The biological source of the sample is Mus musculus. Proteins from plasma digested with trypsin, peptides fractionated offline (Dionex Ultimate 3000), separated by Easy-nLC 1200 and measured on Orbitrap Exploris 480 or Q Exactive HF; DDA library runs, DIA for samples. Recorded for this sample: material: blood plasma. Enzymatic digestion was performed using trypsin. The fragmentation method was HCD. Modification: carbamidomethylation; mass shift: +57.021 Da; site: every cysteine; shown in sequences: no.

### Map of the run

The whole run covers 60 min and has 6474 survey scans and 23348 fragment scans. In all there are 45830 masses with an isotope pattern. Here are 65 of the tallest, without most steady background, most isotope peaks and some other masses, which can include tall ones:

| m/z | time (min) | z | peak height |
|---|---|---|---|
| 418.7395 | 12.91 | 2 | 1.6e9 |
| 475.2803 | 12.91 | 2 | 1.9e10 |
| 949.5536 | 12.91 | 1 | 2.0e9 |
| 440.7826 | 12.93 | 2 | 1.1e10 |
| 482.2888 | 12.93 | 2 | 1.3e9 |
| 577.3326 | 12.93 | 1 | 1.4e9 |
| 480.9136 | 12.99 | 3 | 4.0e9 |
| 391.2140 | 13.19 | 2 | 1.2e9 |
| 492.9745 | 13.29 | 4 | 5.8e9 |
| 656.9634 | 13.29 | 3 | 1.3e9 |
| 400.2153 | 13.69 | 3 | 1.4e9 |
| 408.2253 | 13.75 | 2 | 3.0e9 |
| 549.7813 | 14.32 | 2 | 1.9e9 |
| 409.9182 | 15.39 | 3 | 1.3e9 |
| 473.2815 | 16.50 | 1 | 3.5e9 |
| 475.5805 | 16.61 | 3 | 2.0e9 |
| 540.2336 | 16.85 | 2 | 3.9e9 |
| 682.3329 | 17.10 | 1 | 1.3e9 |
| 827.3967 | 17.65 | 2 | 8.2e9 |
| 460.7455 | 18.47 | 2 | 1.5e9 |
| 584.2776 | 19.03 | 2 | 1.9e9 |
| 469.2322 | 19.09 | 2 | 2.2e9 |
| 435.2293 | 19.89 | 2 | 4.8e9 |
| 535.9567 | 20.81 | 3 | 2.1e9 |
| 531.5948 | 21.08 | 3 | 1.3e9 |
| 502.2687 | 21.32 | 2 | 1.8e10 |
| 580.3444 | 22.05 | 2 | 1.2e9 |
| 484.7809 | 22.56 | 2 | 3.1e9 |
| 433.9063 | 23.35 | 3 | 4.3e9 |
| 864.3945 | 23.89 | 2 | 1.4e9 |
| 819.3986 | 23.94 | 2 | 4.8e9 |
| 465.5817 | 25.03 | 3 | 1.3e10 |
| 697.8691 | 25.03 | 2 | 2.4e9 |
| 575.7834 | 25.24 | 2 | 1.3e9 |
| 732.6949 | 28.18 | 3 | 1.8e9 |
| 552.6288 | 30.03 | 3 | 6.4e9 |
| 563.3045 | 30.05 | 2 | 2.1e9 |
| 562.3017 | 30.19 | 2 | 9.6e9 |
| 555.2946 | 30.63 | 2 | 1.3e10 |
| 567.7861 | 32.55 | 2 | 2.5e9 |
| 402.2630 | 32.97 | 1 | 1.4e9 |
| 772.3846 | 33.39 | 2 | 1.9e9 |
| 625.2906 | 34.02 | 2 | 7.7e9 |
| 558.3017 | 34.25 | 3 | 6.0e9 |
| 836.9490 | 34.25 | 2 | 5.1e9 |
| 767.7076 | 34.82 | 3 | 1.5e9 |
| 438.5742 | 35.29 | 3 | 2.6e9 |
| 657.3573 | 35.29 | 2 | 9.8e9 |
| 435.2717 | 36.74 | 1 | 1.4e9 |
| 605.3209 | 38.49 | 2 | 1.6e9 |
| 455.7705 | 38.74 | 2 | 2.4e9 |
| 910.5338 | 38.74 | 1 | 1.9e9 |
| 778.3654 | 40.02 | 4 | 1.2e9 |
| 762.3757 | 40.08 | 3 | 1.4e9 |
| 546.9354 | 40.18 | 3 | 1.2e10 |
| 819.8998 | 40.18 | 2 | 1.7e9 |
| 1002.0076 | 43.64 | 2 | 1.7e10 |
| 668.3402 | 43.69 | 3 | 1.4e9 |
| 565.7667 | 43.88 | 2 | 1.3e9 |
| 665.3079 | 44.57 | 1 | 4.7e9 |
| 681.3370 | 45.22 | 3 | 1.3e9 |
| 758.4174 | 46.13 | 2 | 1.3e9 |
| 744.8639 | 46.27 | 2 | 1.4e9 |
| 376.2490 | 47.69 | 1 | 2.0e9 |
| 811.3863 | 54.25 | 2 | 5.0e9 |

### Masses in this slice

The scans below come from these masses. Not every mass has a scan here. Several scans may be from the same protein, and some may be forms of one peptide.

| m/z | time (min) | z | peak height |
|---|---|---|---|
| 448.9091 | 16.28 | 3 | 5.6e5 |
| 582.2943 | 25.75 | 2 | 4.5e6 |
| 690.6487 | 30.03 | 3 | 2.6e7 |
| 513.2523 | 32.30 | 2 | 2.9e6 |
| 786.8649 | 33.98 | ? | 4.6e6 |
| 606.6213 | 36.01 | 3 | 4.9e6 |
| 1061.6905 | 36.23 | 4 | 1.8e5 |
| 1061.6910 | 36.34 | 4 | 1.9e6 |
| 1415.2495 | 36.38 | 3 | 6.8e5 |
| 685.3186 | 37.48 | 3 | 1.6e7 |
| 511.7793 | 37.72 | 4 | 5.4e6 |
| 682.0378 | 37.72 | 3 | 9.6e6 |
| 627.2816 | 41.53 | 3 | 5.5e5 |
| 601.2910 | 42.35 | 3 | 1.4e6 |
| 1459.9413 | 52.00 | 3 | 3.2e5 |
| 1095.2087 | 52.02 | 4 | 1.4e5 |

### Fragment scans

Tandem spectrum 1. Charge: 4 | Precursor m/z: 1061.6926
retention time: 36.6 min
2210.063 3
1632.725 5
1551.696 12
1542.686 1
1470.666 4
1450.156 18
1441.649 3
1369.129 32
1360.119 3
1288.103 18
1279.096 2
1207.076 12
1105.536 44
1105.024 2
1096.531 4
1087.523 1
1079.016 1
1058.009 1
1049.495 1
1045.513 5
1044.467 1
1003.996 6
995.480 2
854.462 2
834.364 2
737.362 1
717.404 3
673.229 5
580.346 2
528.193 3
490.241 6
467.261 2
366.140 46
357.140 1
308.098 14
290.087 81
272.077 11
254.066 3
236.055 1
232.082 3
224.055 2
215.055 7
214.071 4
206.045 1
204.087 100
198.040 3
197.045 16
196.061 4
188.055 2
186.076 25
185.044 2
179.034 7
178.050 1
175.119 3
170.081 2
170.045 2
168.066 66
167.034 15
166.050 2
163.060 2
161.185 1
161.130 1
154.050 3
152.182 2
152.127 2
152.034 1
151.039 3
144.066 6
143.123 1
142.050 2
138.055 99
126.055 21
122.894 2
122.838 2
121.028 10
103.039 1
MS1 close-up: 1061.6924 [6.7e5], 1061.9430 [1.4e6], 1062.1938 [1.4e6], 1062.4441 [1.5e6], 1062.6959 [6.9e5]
Assignment: LPQQIHHYLN(HexNAc4Hex5NeuGc2)ASDWER
Probability: 0.90
Explained peaks: 138.055 is oxonium HexNAc fragment; 144.066 is oxonium HexNAc fragment; 168.066 is oxonium HexNAc-2H2O; 175.119 is y(1); 186.076 is oxonium HexNAc-H2O; 204.087 is oxonium HexNAc; 290.087 is oxonium NeuGc-H2O; 308.098 is oxonium NeuGc; 366.140 is oxonium HexHexNAc; 467.261 is b(4); 490.241 is y(3); 528.193 is oxonium Hex2HexNAc; 580.346 is b(5); 717.404 is b(6); 737.362 is Y1 3+; 854.462 is b(7); 1003.996 is Y0 2+; 1105.536 is Y1 2+; 1207.076 is Y2 2+; 1288.103 is Y3 2+; 1369.129 is Y4 2+; 1450.156 is Y5 2+; 2210.063 is Y1

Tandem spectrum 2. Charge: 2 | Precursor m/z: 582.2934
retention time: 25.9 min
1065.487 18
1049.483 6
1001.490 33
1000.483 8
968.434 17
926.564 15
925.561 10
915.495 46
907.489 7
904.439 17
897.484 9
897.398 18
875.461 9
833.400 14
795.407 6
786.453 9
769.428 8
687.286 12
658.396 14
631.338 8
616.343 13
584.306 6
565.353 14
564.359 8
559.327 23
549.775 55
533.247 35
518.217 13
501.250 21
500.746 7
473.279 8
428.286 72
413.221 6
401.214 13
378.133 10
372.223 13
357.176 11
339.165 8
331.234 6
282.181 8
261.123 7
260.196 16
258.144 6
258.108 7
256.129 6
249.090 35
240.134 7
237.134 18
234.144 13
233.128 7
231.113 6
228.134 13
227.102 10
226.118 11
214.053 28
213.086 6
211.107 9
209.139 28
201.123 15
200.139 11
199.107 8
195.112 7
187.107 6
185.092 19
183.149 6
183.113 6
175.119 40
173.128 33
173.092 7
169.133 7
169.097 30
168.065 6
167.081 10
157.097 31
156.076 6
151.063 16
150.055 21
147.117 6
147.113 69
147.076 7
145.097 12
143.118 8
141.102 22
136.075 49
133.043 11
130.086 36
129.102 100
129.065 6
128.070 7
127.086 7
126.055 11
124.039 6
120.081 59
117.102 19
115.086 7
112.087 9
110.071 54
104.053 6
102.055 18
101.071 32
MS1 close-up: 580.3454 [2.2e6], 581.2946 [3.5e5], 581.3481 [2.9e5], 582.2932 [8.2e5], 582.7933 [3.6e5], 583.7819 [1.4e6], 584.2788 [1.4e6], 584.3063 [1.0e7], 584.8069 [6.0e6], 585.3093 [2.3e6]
Assignment: TM(ox)EQVMPALK
Probability: 0.99
Explained peaks: 101.071 is imm(Q); 102.055 is imm(E); 104.053 is imm(M); 129.102 is y(1)-H2O; 130.086 is y(1)-NH3; 147.113 is y(1); 185.092 is b(2)-CH4SO; 249.090 is b(2); 260.196 is y(2); 282.181 is int PAL; 331.234 is y(3); 339.165 is int EQV-H2O; 357.176 is int EQV; 378.133 is b(3); 413.221 is int MPAL; 428.286 is y(4); 559.327 is y(5); 658.396 is y(6); 769.428 is y(7)-NH3; 786.453 is y(7); 897.484 is y(8)-H2O; 915.495 is y(8)

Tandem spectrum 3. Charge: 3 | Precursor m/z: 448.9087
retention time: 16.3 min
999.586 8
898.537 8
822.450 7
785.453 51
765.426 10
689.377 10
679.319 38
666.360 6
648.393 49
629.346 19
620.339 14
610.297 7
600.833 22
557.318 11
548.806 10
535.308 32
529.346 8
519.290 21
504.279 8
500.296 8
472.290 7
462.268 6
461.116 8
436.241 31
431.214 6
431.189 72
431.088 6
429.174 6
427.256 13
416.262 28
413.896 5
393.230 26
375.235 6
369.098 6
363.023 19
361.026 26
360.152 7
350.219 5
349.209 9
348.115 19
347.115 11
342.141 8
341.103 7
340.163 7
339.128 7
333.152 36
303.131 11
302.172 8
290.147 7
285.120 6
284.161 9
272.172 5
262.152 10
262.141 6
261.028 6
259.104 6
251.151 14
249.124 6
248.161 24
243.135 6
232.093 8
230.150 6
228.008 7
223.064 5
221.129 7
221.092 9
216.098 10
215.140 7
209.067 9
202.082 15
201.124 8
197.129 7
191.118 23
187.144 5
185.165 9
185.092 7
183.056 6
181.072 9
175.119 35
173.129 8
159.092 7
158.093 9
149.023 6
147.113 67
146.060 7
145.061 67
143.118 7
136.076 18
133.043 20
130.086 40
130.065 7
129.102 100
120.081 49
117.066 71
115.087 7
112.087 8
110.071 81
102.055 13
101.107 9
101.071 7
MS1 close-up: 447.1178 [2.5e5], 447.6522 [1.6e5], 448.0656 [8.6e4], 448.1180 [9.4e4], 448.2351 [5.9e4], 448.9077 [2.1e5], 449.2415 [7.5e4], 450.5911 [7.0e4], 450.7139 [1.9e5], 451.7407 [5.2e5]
Assignment: SGSNTLHLVSTTK
Probability: 0.99
Explained peaks: 101.107 is imm(K); 110.071 is imm(H); 117.066 is a(2); 129.102 is y(1)-H2O; 130.086 is y(1)-NH3; 145.061 is b(2); 147.113 is y(1); 187.144 is int TL-CO; 197.129 is int TL-H2O; 202.082 is int SN; 215.140 is int TL; 216.098 is int NT; 230.150 is y(2)-H2O; 232.093 is b(3); 248.161 is y(2); 251.151 is int LH; 259.104 is int GSN; 285.120 is int SNT-H2O; 303.131 is int SNT; 340.163 is b(7)-H2O 2+; 349.209 is y(3); 350.219 is int HLV; 360.152 is int GSNT; 393.230 is y(7) 2+; 429.174 is b(5)-H2O; 436.241 is y(4); 500.296 is y(9) 2+; 535.308 is y(5); 548.806 is y(10)-NH3 2+; 557.318 is y(10) 2+; 600.833 is y(11) 2+; 620.339 is y(12)-H2O 2+; 629.346 is y(12) 2+; 648.393 is y(6); 679.319 is b(7)-H2O; 785.453 is y(7); 898.537 is y(8); 999.586 is y(9)

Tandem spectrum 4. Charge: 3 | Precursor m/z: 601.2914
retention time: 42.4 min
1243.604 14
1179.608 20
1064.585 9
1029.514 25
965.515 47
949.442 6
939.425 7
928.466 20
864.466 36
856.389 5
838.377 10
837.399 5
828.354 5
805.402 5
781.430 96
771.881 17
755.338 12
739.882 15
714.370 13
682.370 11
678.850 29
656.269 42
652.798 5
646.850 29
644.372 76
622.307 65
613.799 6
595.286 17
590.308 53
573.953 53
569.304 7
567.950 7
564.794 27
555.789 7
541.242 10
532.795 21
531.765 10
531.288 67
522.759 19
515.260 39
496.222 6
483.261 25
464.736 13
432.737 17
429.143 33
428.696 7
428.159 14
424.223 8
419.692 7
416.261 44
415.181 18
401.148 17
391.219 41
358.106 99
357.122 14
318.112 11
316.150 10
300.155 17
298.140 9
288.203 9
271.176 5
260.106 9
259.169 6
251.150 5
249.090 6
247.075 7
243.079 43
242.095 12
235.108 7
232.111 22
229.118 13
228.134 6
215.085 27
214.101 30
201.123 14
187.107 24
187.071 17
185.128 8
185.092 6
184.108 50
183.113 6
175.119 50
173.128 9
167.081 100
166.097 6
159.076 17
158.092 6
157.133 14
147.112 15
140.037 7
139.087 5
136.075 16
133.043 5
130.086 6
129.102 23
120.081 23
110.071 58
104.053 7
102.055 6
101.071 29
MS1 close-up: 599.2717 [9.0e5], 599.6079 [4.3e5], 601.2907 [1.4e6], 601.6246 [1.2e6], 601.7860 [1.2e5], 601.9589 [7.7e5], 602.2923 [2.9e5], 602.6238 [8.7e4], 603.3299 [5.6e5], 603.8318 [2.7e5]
Assignment: QMDAIDVTM(ox)HLDQLR
Probability: 0.99
Explained peaks: 101.071 is a(1); 104.053 is imm(M); 110.071 is imm(H); 157.133 is int AI-CO; 158.092 is y(1)-NH3; 159.076 is int DA-CO; 173.128 is int VT-CO; 175.119 is y(1); 183.113 is int VT-H2O; 185.128 is int AI; 187.071 is int DA; 201.123 is int VT; 229.118 is int ID; 232.111 is a(2); 242.095 is b(2)-H2O; 243.079 is b(2)-NH3; 247.075 is int MD; 249.090 is int TM(ox); 251.150 is int HL; 260.106 is b(2); 271.176 is y(2)-NH3; 288.203 is y(2); 298.140 is int DVT-H2O; 300.155 is int DAI; 316.150 is int DVT; 318.112 is int MDA; 357.122 is b(3)-H2O; 358.106 is b(3)-NH3; 391.219 is y(6) 2+; 415.181 is int DAID; 416.261 is y(3); 428.159 is b(4)-H2O; 429.143 is b(4)-NH3; 432.737 is y(7)-CH4SO 2+; 464.736 is y(7) 2+; 483.261 is y(8)-CH4SO 2+; 515.260 is y(8) 2+; 531.288 is y(4); 532.795 is y(9)-CH4SO 2+; 541.242 is b(5)-H2O; 555.789 is y(9)-H2O 2+; 564.794 is y(9) 2+; 590.308 is y(10)-CH4SO 2+; 595.286 is precursor-H2O 3+; 613.799 is y(10)-NH3 2+; 622.307 is y(10) 2+; 644.372 is y(5); 646.850 is y(11)-CH4SO 2+; 656.269 is b(6)-H2O; 678.850 is y(11) 2+; 682.370 is y(12)-CH4SO 2+; 714.370 is y(12) 2+; 739.882 is y(13)-CH4SO 2+; 755.338 is b(7)-H2O; 771.881 is y(13) 2+; 781.430 is y(6); 805.402 is y(14)-CH4SO 2+; 837.399 is y(14) 2+; 856.389 is b(8)-H2O; 864.466 is y(7)-CH4SO; 928.466 is y(7); 965.515 is y(8)-CH4SO; 1029.514 is y(8); 1064.585 is y(9)-CH4SO; 1179.608 is y(10)-CH4SO; 1243.604 is y(10)

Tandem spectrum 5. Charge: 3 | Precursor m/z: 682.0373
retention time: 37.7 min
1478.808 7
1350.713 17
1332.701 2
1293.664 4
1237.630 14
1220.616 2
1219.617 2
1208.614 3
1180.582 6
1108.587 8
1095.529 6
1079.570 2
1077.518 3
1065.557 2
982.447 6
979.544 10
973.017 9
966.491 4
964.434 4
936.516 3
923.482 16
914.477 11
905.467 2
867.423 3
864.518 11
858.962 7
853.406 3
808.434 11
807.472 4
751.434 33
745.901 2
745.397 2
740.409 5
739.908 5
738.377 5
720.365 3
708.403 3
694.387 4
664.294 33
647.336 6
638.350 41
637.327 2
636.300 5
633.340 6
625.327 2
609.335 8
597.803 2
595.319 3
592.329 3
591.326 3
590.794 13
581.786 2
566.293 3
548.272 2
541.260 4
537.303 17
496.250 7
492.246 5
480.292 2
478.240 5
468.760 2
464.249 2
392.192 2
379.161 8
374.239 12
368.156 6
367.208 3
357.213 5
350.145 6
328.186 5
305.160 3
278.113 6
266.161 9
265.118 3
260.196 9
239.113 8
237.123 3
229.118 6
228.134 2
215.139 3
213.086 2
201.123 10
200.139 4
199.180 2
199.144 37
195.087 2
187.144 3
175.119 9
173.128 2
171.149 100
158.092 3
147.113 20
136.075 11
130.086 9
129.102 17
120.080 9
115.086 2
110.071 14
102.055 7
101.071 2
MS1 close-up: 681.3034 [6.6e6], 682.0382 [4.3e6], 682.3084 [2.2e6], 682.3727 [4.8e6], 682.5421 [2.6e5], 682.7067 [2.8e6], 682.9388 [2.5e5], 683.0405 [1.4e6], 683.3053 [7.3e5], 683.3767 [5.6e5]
Assignment: VVETHKIEEDLLTYNIK
Probability: 0.99
Explained peaks: 102.055 is imm(E); 110.071 is imm(H); 129.102 is y(1)-H2O; 130.086 is y(1)-NH3; 136.075 is imm(Y); 147.113 is y(1); 171.149 is a(2); 187.144 is int LT-CO; 199.144 is b(2); 200.139 is int NI-CO; 201.123 is int VE-CO; 215.139 is int LT; 228.134 is int NI; 229.118 is int VE; 237.123 is int TY-CO; 239.113 is int TH; 260.196 is y(2); 265.118 is int TY; 266.161 is int HK; 278.113 is int YN; 328.186 is b(3); 350.145 is int ETH-H2O; 357.213 is y(3)-NH3; 367.208 is int THK; 368.156 is int ETH; 374.239 is y(3); 379.161 is int TYN; 468.760 is b(8) 2+; 480.292 is int THKI; 492.246 is int LTYN; 496.250 is int ETHK; 537.303 is y(4); 566.293 is b(5); 581.786 is b(10)-H2O 2+; 590.794 is b(10) 2+; 638.350 is y(5); 647.336 is b(11) 2+; 694.387 is b(6); 739.908 is y(12) 2+; 740.409 is y(12) 2+ isotope; 745.397 is b(13)-H2O 2+; 745.901 is b(13)-H2O 2+ isotope; 751.434 is y(6); 807.472 is b(7); 808.434 is y(13) 2+; 858.962 is y(14) 2+; 864.518 is y(7); 914.477 is y(15)-H2O 2+; 923.482 is y(15) 2+; 936.516 is b(8); 973.017 is y(16) 2+; 979.544 is y(8); 1065.557 is b(9); 1108.587 is y(9); 1180.582 is b(10); 1219.617 is y(10)-H2O; 1220.616 is y(10)-H2O isotope; 1237.630 is y(10); 1293.664 is b(11); 1332.701 is y(11)-H2O; 1350.713 is y(11); 1478.808 is y(12)

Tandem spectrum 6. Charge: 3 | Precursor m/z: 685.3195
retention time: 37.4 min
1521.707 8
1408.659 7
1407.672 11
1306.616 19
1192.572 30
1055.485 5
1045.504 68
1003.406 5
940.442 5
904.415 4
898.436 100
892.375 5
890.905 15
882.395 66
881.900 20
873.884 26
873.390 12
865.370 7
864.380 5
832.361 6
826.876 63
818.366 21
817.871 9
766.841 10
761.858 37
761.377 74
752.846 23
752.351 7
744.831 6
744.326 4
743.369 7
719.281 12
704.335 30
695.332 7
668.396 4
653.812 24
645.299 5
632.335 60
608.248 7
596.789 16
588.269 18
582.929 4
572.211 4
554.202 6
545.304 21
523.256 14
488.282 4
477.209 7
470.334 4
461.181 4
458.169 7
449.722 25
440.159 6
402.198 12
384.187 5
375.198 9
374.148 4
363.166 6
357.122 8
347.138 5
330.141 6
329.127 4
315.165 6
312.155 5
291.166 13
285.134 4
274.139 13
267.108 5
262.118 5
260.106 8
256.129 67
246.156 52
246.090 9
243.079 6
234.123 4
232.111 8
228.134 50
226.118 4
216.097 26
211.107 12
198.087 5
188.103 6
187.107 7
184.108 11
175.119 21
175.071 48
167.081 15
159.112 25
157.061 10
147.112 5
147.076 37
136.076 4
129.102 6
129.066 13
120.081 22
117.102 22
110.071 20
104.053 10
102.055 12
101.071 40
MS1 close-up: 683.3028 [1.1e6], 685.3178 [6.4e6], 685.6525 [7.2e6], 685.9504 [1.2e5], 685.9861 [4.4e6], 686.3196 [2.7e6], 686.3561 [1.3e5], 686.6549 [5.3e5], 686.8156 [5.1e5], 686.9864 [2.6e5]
Assignment: SSVQMNTNFFHESGLEAR
Probability: 0.99
Explained peaks: 101.071 is imm(Q); 102.055 is imm(E); 104.053 is imm(M); 110.071 is imm(H); 120.081 is imm(F); 147.076 is a(2); 157.061 is b(2)-H2O; 159.112 is int SV-CO; 175.071 is b(2); 175.119 is y(1); 187.107 is int SV; 188.103 is y(3) 2+; 198.087 is int NT-H2O; 216.097 is int NT; 228.134 is int VQ; 232.111 is int QM-CO; 234.123 is int NF-CO; 246.090 is int MN; 246.156 is y(2); 256.129 is b(3)-H2O; 260.106 is int QM; 262.118 is int NF; 267.108 is int HE; 274.139 is b(3); 285.134 is int FH; 315.165 is int SVQ; 329.127 is int MNT-H2O; 330.141 is int NTN; 347.138 is int MNT; 363.166 is int TNF; 374.148 is int QMN; 375.198 is y(3); 384.187 is b(4)-H2O; 402.198 is b(4); 449.722 is y(8) 2+; 461.181 is int MNTN; 477.209 is int NTNF; 488.282 is y(4); 523.256 is y(9) 2+; 545.304 is y(5); 596.789 is y(10) 2+; 632.335 is y(6); 645.299 is y(11)-NH3 2+; 653.812 is y(11) 2+; 695.332 is y(12)-H2O 2+; 704.335 is y(12) 2+; 743.369 is y(7)-H2O; 752.351 is y(13)-H2O 2+; 752.846 is y(13)-NH3 2+; 761.377 is y(7); 817.871 is y(14)-H2O 2+; 818.366 is y(14)-NH3 2+; 826.876 is y(14) 2+; 881.900 is y(15)-H2O 2+; 882.395 is y(15)-NH3 2+; 890.905 is y(15) 2+; 898.436 is y(8); 940.442 is y(16) 2+; 1045.504 is y(9); 1192.572 is y(10); 1306.616 is y(11); 1407.672 is y(12); 1521.707 is y(13)

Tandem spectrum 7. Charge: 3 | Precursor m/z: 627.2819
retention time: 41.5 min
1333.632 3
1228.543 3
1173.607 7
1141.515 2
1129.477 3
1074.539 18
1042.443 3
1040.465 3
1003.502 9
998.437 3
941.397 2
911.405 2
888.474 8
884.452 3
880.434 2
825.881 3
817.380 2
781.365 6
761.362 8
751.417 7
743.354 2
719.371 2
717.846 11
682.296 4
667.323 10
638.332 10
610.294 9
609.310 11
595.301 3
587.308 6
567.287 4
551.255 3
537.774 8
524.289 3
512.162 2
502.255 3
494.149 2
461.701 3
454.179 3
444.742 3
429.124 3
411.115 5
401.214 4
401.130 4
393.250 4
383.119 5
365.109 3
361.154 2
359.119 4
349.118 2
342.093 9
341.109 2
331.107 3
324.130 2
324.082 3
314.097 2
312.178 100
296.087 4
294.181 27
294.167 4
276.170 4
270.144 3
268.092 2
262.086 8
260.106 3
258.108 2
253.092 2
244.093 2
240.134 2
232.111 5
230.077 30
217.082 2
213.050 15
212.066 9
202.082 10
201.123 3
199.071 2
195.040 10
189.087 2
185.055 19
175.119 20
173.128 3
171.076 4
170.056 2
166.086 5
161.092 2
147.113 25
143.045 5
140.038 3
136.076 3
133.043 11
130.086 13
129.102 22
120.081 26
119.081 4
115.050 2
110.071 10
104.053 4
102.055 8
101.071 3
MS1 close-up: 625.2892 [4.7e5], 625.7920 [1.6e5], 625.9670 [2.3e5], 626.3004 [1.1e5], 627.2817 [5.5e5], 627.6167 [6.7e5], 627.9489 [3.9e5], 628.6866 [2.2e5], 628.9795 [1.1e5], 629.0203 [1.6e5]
Assignment: DNESTCVADHINMVFK
Probability: 0.99
Explained peaks: 102.055 is imm(E); 104.053 is imm(M); 110.071 is imm(H); 120.081 is imm(F); 129.102 is y(1)-H2O; 130.086 is y(1)-NH3; 133.043 is imm(C(cam)); 147.113 is y(1); 161.092 is int ST-CO; 171.076 is int ST-H2O; 189.087 is int ST; 199.071 is int ES-H2O; 202.082 is a(2); 212.066 is b(2)-H2O; 213.050 is b(2)-NH3; 217.082 is int ES; 230.077 is b(2); 232.111 is int CV-CO; 244.093 is int NE; 253.092 is int DH; 260.106 is int CV; 262.086 is int TC; 276.170 is y(2)-H2O; 294.181 is y(2); 324.130 is int ADH; 331.107 is int STC-H2O; 341.109 is b(3)-H2O; 342.093 is b(3)-NH3; 349.118 is int STC; 359.119 is b(3); 361.154 is int TCV; 393.250 is y(3); 429.124 is b(4)-NH3; 444.742 is y(7) 2+; 502.255 is y(8) 2+; 524.289 is y(4); 537.774 is y(9) 2+; 587.308 is y(10) 2+; 638.332 is y(5); 667.323 is y(11) 2+; 717.846 is y(12) 2+; 751.417 is y(6); 761.362 is y(13) 2+; 825.881 is y(14) 2+; 888.474 is y(7); 1003.502 is y(8); 1074.539 is y(9); 1173.607 is y(10); 1333.632 is y(11)

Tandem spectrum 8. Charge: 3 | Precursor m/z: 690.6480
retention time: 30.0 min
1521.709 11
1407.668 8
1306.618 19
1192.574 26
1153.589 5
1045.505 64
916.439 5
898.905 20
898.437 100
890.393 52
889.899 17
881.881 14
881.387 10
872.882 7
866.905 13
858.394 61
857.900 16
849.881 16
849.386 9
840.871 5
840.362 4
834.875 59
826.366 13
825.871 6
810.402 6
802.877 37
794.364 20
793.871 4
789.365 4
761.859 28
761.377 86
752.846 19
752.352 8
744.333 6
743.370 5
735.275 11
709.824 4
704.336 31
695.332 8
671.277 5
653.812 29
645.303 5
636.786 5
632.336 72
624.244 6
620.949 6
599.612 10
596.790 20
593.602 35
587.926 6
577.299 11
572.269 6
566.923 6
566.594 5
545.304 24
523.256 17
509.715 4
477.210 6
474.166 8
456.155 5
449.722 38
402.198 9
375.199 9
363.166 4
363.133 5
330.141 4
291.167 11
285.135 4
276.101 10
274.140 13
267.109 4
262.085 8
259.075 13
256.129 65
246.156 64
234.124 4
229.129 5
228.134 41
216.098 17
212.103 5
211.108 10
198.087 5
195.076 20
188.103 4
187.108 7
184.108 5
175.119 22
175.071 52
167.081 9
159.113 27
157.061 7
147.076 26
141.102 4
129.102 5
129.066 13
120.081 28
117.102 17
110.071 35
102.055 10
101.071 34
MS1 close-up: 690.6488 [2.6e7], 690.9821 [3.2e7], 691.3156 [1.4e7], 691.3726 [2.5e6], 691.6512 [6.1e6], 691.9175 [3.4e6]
Compared with scan 6, the neutral mass is about 15.99 Da heavier. Recurring here: that scan's y(9) 2+, y(10), y(10) 2+, y(11), y(11) 2+, y(12), y(12) 2+ and y(13). Moved by the same mass, divided by the ion's charge: scan 6's y(14) 2+ to 834.875, y(15) 2+ to 898.905.
Assignment: SSVQM(ox)NTNFFHESGLEAR
Probability: 0.99
Explained peaks: 101.071 is imm(Q); 102.055 is imm(E); 110.071 is imm(H); 120.081 is imm(F); 147.076 is a(2); 157.061 is b(2)-H2O; 159.113 is int SV-CO; 175.071 is b(2); 175.119 is y(1); 187.108 is int SV; 188.103 is y(3) 2+; 198.087 is int NT-H2O; 216.098 is int NT; 228.134 is int VQ; 229.129 is y(2)-NH3; 246.156 is y(2); 256.129 is b(3)-H2O; 262.085 is int M(ox)N; 267.109 is int HE; 274.140 is b(3); 276.101 is int QM(ox); 285.135 is int FH; 330.141 is int NTN; 363.133 is int M(ox)NT; 363.166 is int TNF; 375.199 is y(3); 402.198 is b(4); 449.722 is y(8) 2+; 477.210 is int NTNF; 523.256 is y(9) 2+; 545.304 is y(5); 596.790 is y(10) 2+; 632.336 is y(6); 645.303 is y(11)-NH3 2+; 653.812 is y(11) 2+; 695.332 is y(12)-H2O 2+; 704.336 is y(12) 2+; 743.370 is y(7)-H2O; 752.352 is y(13)-H2O 2+; 752.846 is y(13)-NH3 2+; 761.377 is y(7); 802.877 is y(14)-CH4SO 2+; 825.871 is y(14)-H2O 2+; 826.366 is y(14)-NH3 2+; 834.875 is y(14) 2+; 866.905 is y(15)-CH4SO 2+; 889.899 is y(15)-H2O 2+; 890.393 is y(15)-NH3 2+; 898.437 is y(8); 898.905 is y(15) 2+; 1045.505 is y(9); 1192.574 is y(10); 1306.618 is y(11); 1407.668 is y(12); 1521.709 is y(13)

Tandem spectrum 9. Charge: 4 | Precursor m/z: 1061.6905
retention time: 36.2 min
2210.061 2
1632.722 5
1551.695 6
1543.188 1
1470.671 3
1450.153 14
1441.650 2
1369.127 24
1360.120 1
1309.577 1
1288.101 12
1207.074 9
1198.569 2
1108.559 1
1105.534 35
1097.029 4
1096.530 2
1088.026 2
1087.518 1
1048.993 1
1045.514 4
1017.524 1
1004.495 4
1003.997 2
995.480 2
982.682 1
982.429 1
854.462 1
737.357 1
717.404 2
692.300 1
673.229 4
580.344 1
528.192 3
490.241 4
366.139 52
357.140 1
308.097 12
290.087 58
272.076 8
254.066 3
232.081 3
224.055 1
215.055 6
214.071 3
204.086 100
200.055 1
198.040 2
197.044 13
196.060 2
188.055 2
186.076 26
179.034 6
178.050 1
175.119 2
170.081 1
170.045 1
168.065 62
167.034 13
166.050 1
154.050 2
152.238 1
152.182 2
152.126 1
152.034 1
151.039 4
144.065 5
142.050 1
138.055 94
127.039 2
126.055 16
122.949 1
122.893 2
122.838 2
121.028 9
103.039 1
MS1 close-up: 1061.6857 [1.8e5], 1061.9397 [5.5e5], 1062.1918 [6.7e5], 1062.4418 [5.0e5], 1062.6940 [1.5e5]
Assignment: LPQQIHHYLN(HexNAc4Hex5NeuGc2)ASDWER
Probability: 0.90
Explained peaks: 138.055 is oxonium HexNAc fragment; 144.065 is oxonium HexNAc fragment; 168.065 is oxonium HexNAc-2H2O; 175.119 is y(1); 186.076 is oxonium HexNAc-H2O; 204.086 is oxonium HexNAc; 290.087 is oxonium NeuGc-H2O; 308.097 is oxonium NeuGc; 366.139 is oxonium HexHexNAc; 490.241 is y(3); 528.192 is oxonium Hex2HexNAc; 580.344 is b(5); 692.300 is y(5); 717.404 is b(6); 737.357 is Y1 3+; 854.462 is b(7); 1003.997 is Y0 2+; 1004.495 is Y0 2+ isotope; 1017.524 is b(8); 1105.534 is Y1 2+; 1207.074 is Y2 2+; 1288.101 is Y3 2+; 1369.127 is Y4 2+; 1450.153 is Y5 2+; 2210.061 is Y1

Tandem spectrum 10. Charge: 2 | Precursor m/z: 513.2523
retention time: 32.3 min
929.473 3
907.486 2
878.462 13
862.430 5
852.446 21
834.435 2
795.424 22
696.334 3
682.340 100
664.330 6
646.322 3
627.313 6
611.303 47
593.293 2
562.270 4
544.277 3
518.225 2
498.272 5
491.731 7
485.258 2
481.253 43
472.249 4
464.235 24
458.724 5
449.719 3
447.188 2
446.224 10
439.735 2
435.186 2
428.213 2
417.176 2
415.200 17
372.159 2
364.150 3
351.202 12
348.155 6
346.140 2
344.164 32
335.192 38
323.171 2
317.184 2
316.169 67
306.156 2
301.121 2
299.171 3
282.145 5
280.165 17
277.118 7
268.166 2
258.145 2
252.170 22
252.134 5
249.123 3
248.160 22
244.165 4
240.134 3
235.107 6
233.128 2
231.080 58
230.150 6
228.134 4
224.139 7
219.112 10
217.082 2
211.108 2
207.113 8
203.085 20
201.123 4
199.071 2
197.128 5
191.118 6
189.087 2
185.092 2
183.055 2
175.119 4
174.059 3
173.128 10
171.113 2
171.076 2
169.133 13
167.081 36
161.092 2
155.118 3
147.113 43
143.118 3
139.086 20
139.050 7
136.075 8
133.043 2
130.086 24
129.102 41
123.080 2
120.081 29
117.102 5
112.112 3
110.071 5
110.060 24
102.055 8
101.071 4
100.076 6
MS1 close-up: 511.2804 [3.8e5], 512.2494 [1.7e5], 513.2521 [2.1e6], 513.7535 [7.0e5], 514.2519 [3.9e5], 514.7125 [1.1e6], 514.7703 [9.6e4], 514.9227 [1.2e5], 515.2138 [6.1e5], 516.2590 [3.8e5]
Assignment: (+26)-M(ox)GLAFESTK
Probability: 0.90
Explained peaks: 102.055 is imm(E); 120.081 is imm(F); 129.102 is y(1)-H2O; 130.086 is y(1)-NH3; 143.118 is int GL-CO; 147.113 is y(1); 161.092 is int ST-CO; 167.081 is b(2)-CH4SO; 171.076 is int ST-H2O; 171.113 is int GL; 174.059 is b(1); 189.087 is int ST; 191.118 is int AF-CO; 199.071 is int ES-H2O; 203.085 is a(2); 217.082 is int ES; 219.112 is int AF; 230.150 is y(2)-H2O; 231.080 is b(2); 248.160 is y(2); 249.123 is int FE-CO; 277.118 is int FE; 280.165 is b(3)-CH4SO; 306.156 is y(5) 2+; 316.169 is a(3); 317.184 is y(3)-H2O; 335.192 is y(3); 344.164 is b(3); 346.140 is int FES-H2O; 348.155 is int AFE; 351.202 is b(4)-CH4SO; 364.150 is int FES; 415.200 is b(4); 435.186 is int AFES; 446.224 is y(4)-H2O; 464.235 is y(4); 481.253 is precursor-CH4SO 2+; 498.272 is b(5)-CH4SO; 562.270 is b(5); 593.293 is y(5)-H2O; 611.303 is y(5); 627.313 is b(6)-CH4SO; 664.330 is y(6)-H2O; 682.340 is y(6); 795.424 is y(7); 834.435 is y(8)-H2O; 852.446 is y(8)

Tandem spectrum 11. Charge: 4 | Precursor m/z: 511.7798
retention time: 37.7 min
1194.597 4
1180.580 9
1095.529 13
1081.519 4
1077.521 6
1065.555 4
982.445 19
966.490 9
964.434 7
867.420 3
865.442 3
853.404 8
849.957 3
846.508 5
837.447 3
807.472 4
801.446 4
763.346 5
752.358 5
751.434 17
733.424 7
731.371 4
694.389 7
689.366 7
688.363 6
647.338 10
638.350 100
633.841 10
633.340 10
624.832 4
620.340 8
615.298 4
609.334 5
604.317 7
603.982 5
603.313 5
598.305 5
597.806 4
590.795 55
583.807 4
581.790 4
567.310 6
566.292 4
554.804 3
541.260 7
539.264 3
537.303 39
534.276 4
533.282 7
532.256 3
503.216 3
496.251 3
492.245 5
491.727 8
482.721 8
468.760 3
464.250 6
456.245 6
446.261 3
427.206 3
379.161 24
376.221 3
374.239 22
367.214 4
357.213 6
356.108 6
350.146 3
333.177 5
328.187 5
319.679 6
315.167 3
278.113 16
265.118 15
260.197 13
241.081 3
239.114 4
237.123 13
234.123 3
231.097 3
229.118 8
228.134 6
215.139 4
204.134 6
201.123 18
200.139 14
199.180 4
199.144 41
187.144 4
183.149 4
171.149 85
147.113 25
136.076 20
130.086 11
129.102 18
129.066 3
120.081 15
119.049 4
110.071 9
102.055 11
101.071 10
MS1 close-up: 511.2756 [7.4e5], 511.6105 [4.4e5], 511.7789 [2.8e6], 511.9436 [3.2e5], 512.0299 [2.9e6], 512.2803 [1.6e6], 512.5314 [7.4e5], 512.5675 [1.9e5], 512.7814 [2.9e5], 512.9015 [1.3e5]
Same neutral mass as scan 5, in a different charge state and at about the same time. Shared peaks include scan 5's b(10) 2+, b(11) 2+, y(1), y(2), y(3), y(4), y(5) and y(6).
Assignment: VVETHKIEEDLLTYNIK
Probability: 0.99
Explained peaks: 102.055 is imm(E); 110.071 is imm(H); 129.102 is y(1)-H2O; 130.086 is y(1)-NH3; 136.076 is imm(Y); 147.113 is y(1); 171.149 is a(2); 187.144 is int LT-CO; 199.144 is b(2); 200.139 is int NI-CO; 201.123 is int VE-CO; 215.139 is int LT; 228.134 is int NI; 229.118 is int VE; 231.097 is int ET; 237.123 is int TY-CO; 239.114 is int TH; 260.197 is y(2); 265.118 is int TY; 278.113 is int YN; 319.679 is y(5) 2+; 328.187 is b(3); 357.213 is y(3)-NH3; 367.214 is y(6)-H2O 2+; 374.239 is y(3); 376.221 is y(6) 2+; 379.161 is int TYN; 468.760 is b(8) 2+; 492.245 is int LTYN; 496.251 is int ETHK; 533.282 is b(9) 2+; 537.303 is y(4); 566.292 is b(5); 581.790 is b(10)-H2O 2+; 590.795 is b(10) 2+; 620.340 is y(5)-H2O; 633.340 is b(16) 3+; 638.350 is y(5); 647.338 is b(11) 2+; 694.389 is b(6); 733.424 is y(6)-H2O; 751.434 is y(6); 807.472 is b(7); 846.508 is y(7)-H2O; 849.957 is y(14)-H2O 2+; 1065.555 is b(9); 1180.580 is b(10)

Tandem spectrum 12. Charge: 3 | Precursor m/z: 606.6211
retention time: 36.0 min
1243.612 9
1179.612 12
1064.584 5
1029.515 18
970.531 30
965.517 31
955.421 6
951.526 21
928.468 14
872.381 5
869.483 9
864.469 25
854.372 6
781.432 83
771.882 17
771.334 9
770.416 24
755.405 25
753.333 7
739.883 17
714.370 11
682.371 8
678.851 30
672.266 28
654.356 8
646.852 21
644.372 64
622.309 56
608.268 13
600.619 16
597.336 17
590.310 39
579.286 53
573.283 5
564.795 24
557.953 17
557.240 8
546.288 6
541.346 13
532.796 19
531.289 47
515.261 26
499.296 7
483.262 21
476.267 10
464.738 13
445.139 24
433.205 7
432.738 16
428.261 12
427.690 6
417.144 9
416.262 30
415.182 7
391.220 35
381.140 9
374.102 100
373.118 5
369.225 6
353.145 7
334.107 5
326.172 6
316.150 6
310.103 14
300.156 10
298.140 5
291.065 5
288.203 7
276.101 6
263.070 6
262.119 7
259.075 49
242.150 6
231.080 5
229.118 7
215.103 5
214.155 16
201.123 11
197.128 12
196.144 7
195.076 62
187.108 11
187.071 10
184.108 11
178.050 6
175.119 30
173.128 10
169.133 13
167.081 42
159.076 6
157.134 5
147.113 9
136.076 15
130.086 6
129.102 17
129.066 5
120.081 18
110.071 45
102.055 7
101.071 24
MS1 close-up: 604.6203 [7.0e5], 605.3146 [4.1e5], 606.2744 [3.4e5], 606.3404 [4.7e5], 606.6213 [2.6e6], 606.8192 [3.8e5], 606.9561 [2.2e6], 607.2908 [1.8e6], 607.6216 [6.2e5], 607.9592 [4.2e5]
Relative to scan 4, the neutral mass is about 15.99 Da heavier. Shared peaks include scan 4's y(8), y(8) 2+, y(9) 2+, y(10), y(10) 2+, y(11) 2+, y(12) 2+ and y(13) 2+. Shifted by that mass: scan 4's b(2) to 276.101.
Assignment: QM(ox)DAIDVTM(ox)HLDQLR
Probability: 0.99
Explained peaks: 101.071 is a(1); 110.071 is imm(H); 159.076 is int DA-CO; 173.128 is int VT-CO; 175.119 is y(1); 187.071 is int DA; 187.108 is int DV-CO; 201.123 is int VT; 214.155 is int QL-CO; 215.103 is int DV; 229.118 is int ID; 242.150 is int QL; 259.075 is b(2)-NH3; 263.070 is int M(ox)D; 276.101 is b(2); 288.203 is y(2); 298.140 is int DVT-H2O; 300.156 is int DAI; 316.150 is int DVT; 334.107 is int M(ox)DA; 373.118 is b(3)-H2O; 374.102 is b(3)-NH3; 391.220 is y(6) 2+; 415.182 is int DAID; 416.262 is y(3); 432.738 is y(7)-CH4SO 2+; 445.139 is b(4)-NH3; 464.738 is y(7) 2+; 483.262 is y(8)-CH4SO 2+; 515.261 is y(8) 2+; 531.289 is y(4); 532.796 is y(9)-CH4SO 2+; 557.240 is b(5)-H2O; 564.795 is y(9) 2+; 590.310 is y(10)-CH4SO 2+; 600.619 is precursor-H2O 3+; 622.309 is y(10) 2+; 644.372 is y(5); 646.852 is y(11)-CH4SO 2+; 672.266 is b(6)-H2O; 678.851 is y(11) 2+; 682.371 is y(12)-CH4SO 2+; 714.370 is y(12) 2+; 739.883 is y(13)-CH4SO 2+; 771.334 is b(7)-H2O; 771.882 is y(13) 2+; 781.432 is y(6); 864.469 is y(7)-CH4SO; 872.381 is b(8)-H2O; 928.468 is y(7); 965.517 is y(8)-CH4SO; 1029.515 is y(8); 1064.584 is y(9)-CH4SO; 1179.612 is y(10)-CH4SO; 1243.612 is y(10)

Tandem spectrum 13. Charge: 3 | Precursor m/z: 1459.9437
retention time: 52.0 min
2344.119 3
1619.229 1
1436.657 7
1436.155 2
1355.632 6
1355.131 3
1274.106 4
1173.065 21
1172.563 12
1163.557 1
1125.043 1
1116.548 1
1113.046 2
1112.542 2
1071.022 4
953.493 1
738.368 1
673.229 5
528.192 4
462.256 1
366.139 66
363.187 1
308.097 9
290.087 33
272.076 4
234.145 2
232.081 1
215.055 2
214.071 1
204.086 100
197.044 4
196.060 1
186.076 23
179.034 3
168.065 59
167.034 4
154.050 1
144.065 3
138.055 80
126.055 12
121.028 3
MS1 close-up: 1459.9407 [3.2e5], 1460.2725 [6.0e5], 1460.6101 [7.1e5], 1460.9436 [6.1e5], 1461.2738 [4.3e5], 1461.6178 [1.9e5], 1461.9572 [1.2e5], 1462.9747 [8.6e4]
Assignment: LTYESGFLN(HexNAc4Hex5NeuGc2)YSKFEVESK
Probability: 0.90
Explained peaks: 138.055 is oxonium HexNAc fragment; 144.065 is oxonium HexNAc fragment; 168.065 is oxonium HexNAc-2H2O; 186.076 is oxonium HexNAc-H2O; 204.086 is oxonium HexNAc; 234.145 is y(2); 290.087 is oxonium NeuGc-H2O; 308.097 is oxonium NeuGc; 363.187 is y(3); 366.139 is oxonium HexHexNAc; 462.256 is y(4); 528.192 is oxonium Hex2HexNAc; 738.368 is y(6); 953.493 is y(8); 1071.022 is Y0 2+; 1116.548 is y(9); 1172.563 is Y1 2+; 1173.065 is Y1 2+ isotope; 1274.106 is Y2 2+; 1355.131 is Y3 2+; 1355.632 is Y3 2+ isotope; 1436.155 is Y4 2+; 1436.657 is Y4 2+ isotope; 2344.119 is Y1

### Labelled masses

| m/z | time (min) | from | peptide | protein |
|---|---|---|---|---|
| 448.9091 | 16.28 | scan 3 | SGSNTLHLVSTTK | Apob |
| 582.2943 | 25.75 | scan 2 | TM(ox)EQVMPALK | Apob |
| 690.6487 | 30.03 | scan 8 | SSVQM(ox)NTNFFHESGLEAR | Apob |
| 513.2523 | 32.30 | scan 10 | (+26)-M(ox)GLAFESTK | Apob |
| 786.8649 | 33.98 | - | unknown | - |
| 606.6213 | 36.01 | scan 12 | QM(ox)DAIDVTM(ox)HLDQLR | Apob |
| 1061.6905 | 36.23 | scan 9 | LPQQIHHYLN(HexNAc4Hex5NeuGc2)ASDWER | Apob |
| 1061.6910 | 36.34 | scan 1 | LPQQIHHYLN(HexNAc4Hex5NeuGc2)ASDWER | Apob |
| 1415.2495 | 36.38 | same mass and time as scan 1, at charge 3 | LPQQIHHYLN(HexNAc4Hex5NeuGc2)ASDWER | Apob |
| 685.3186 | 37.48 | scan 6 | SSVQMNTNFFHESGLEAR | Apob |
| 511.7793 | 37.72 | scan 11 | VVETHKIEEDLLTYNIK | Apob |
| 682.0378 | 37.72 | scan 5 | VVETHKIEEDLLTYNIK | Apob |
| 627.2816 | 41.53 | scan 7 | DNESTCVADHINMVFK | Apob |
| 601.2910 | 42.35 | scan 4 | QMDAIDVTM(ox)HLDQLR | Apob |
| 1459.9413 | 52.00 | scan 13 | LTYESGFLN(HexNAc4Hex5NeuGc2)YSKFEVESK | Apob |
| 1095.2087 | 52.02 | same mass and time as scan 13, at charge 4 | LTYESGFLN(HexNAc4Hex5NeuGc2)YSKFEVESK | Apob |

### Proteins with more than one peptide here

- Scans 1, 2, 3, 4, 5, 6, 7, 8, 9, 10, 11, 12 and 13: 9 peptides of Apolipoprotein B-100 (Apob, E9Q414). These scans cover residues 306-314, 498-507, 897-914, 937-949, 2117-2132, 2287-2301, 2968-2985, 3895-3911 and 4263-4278 of its 4505 residues.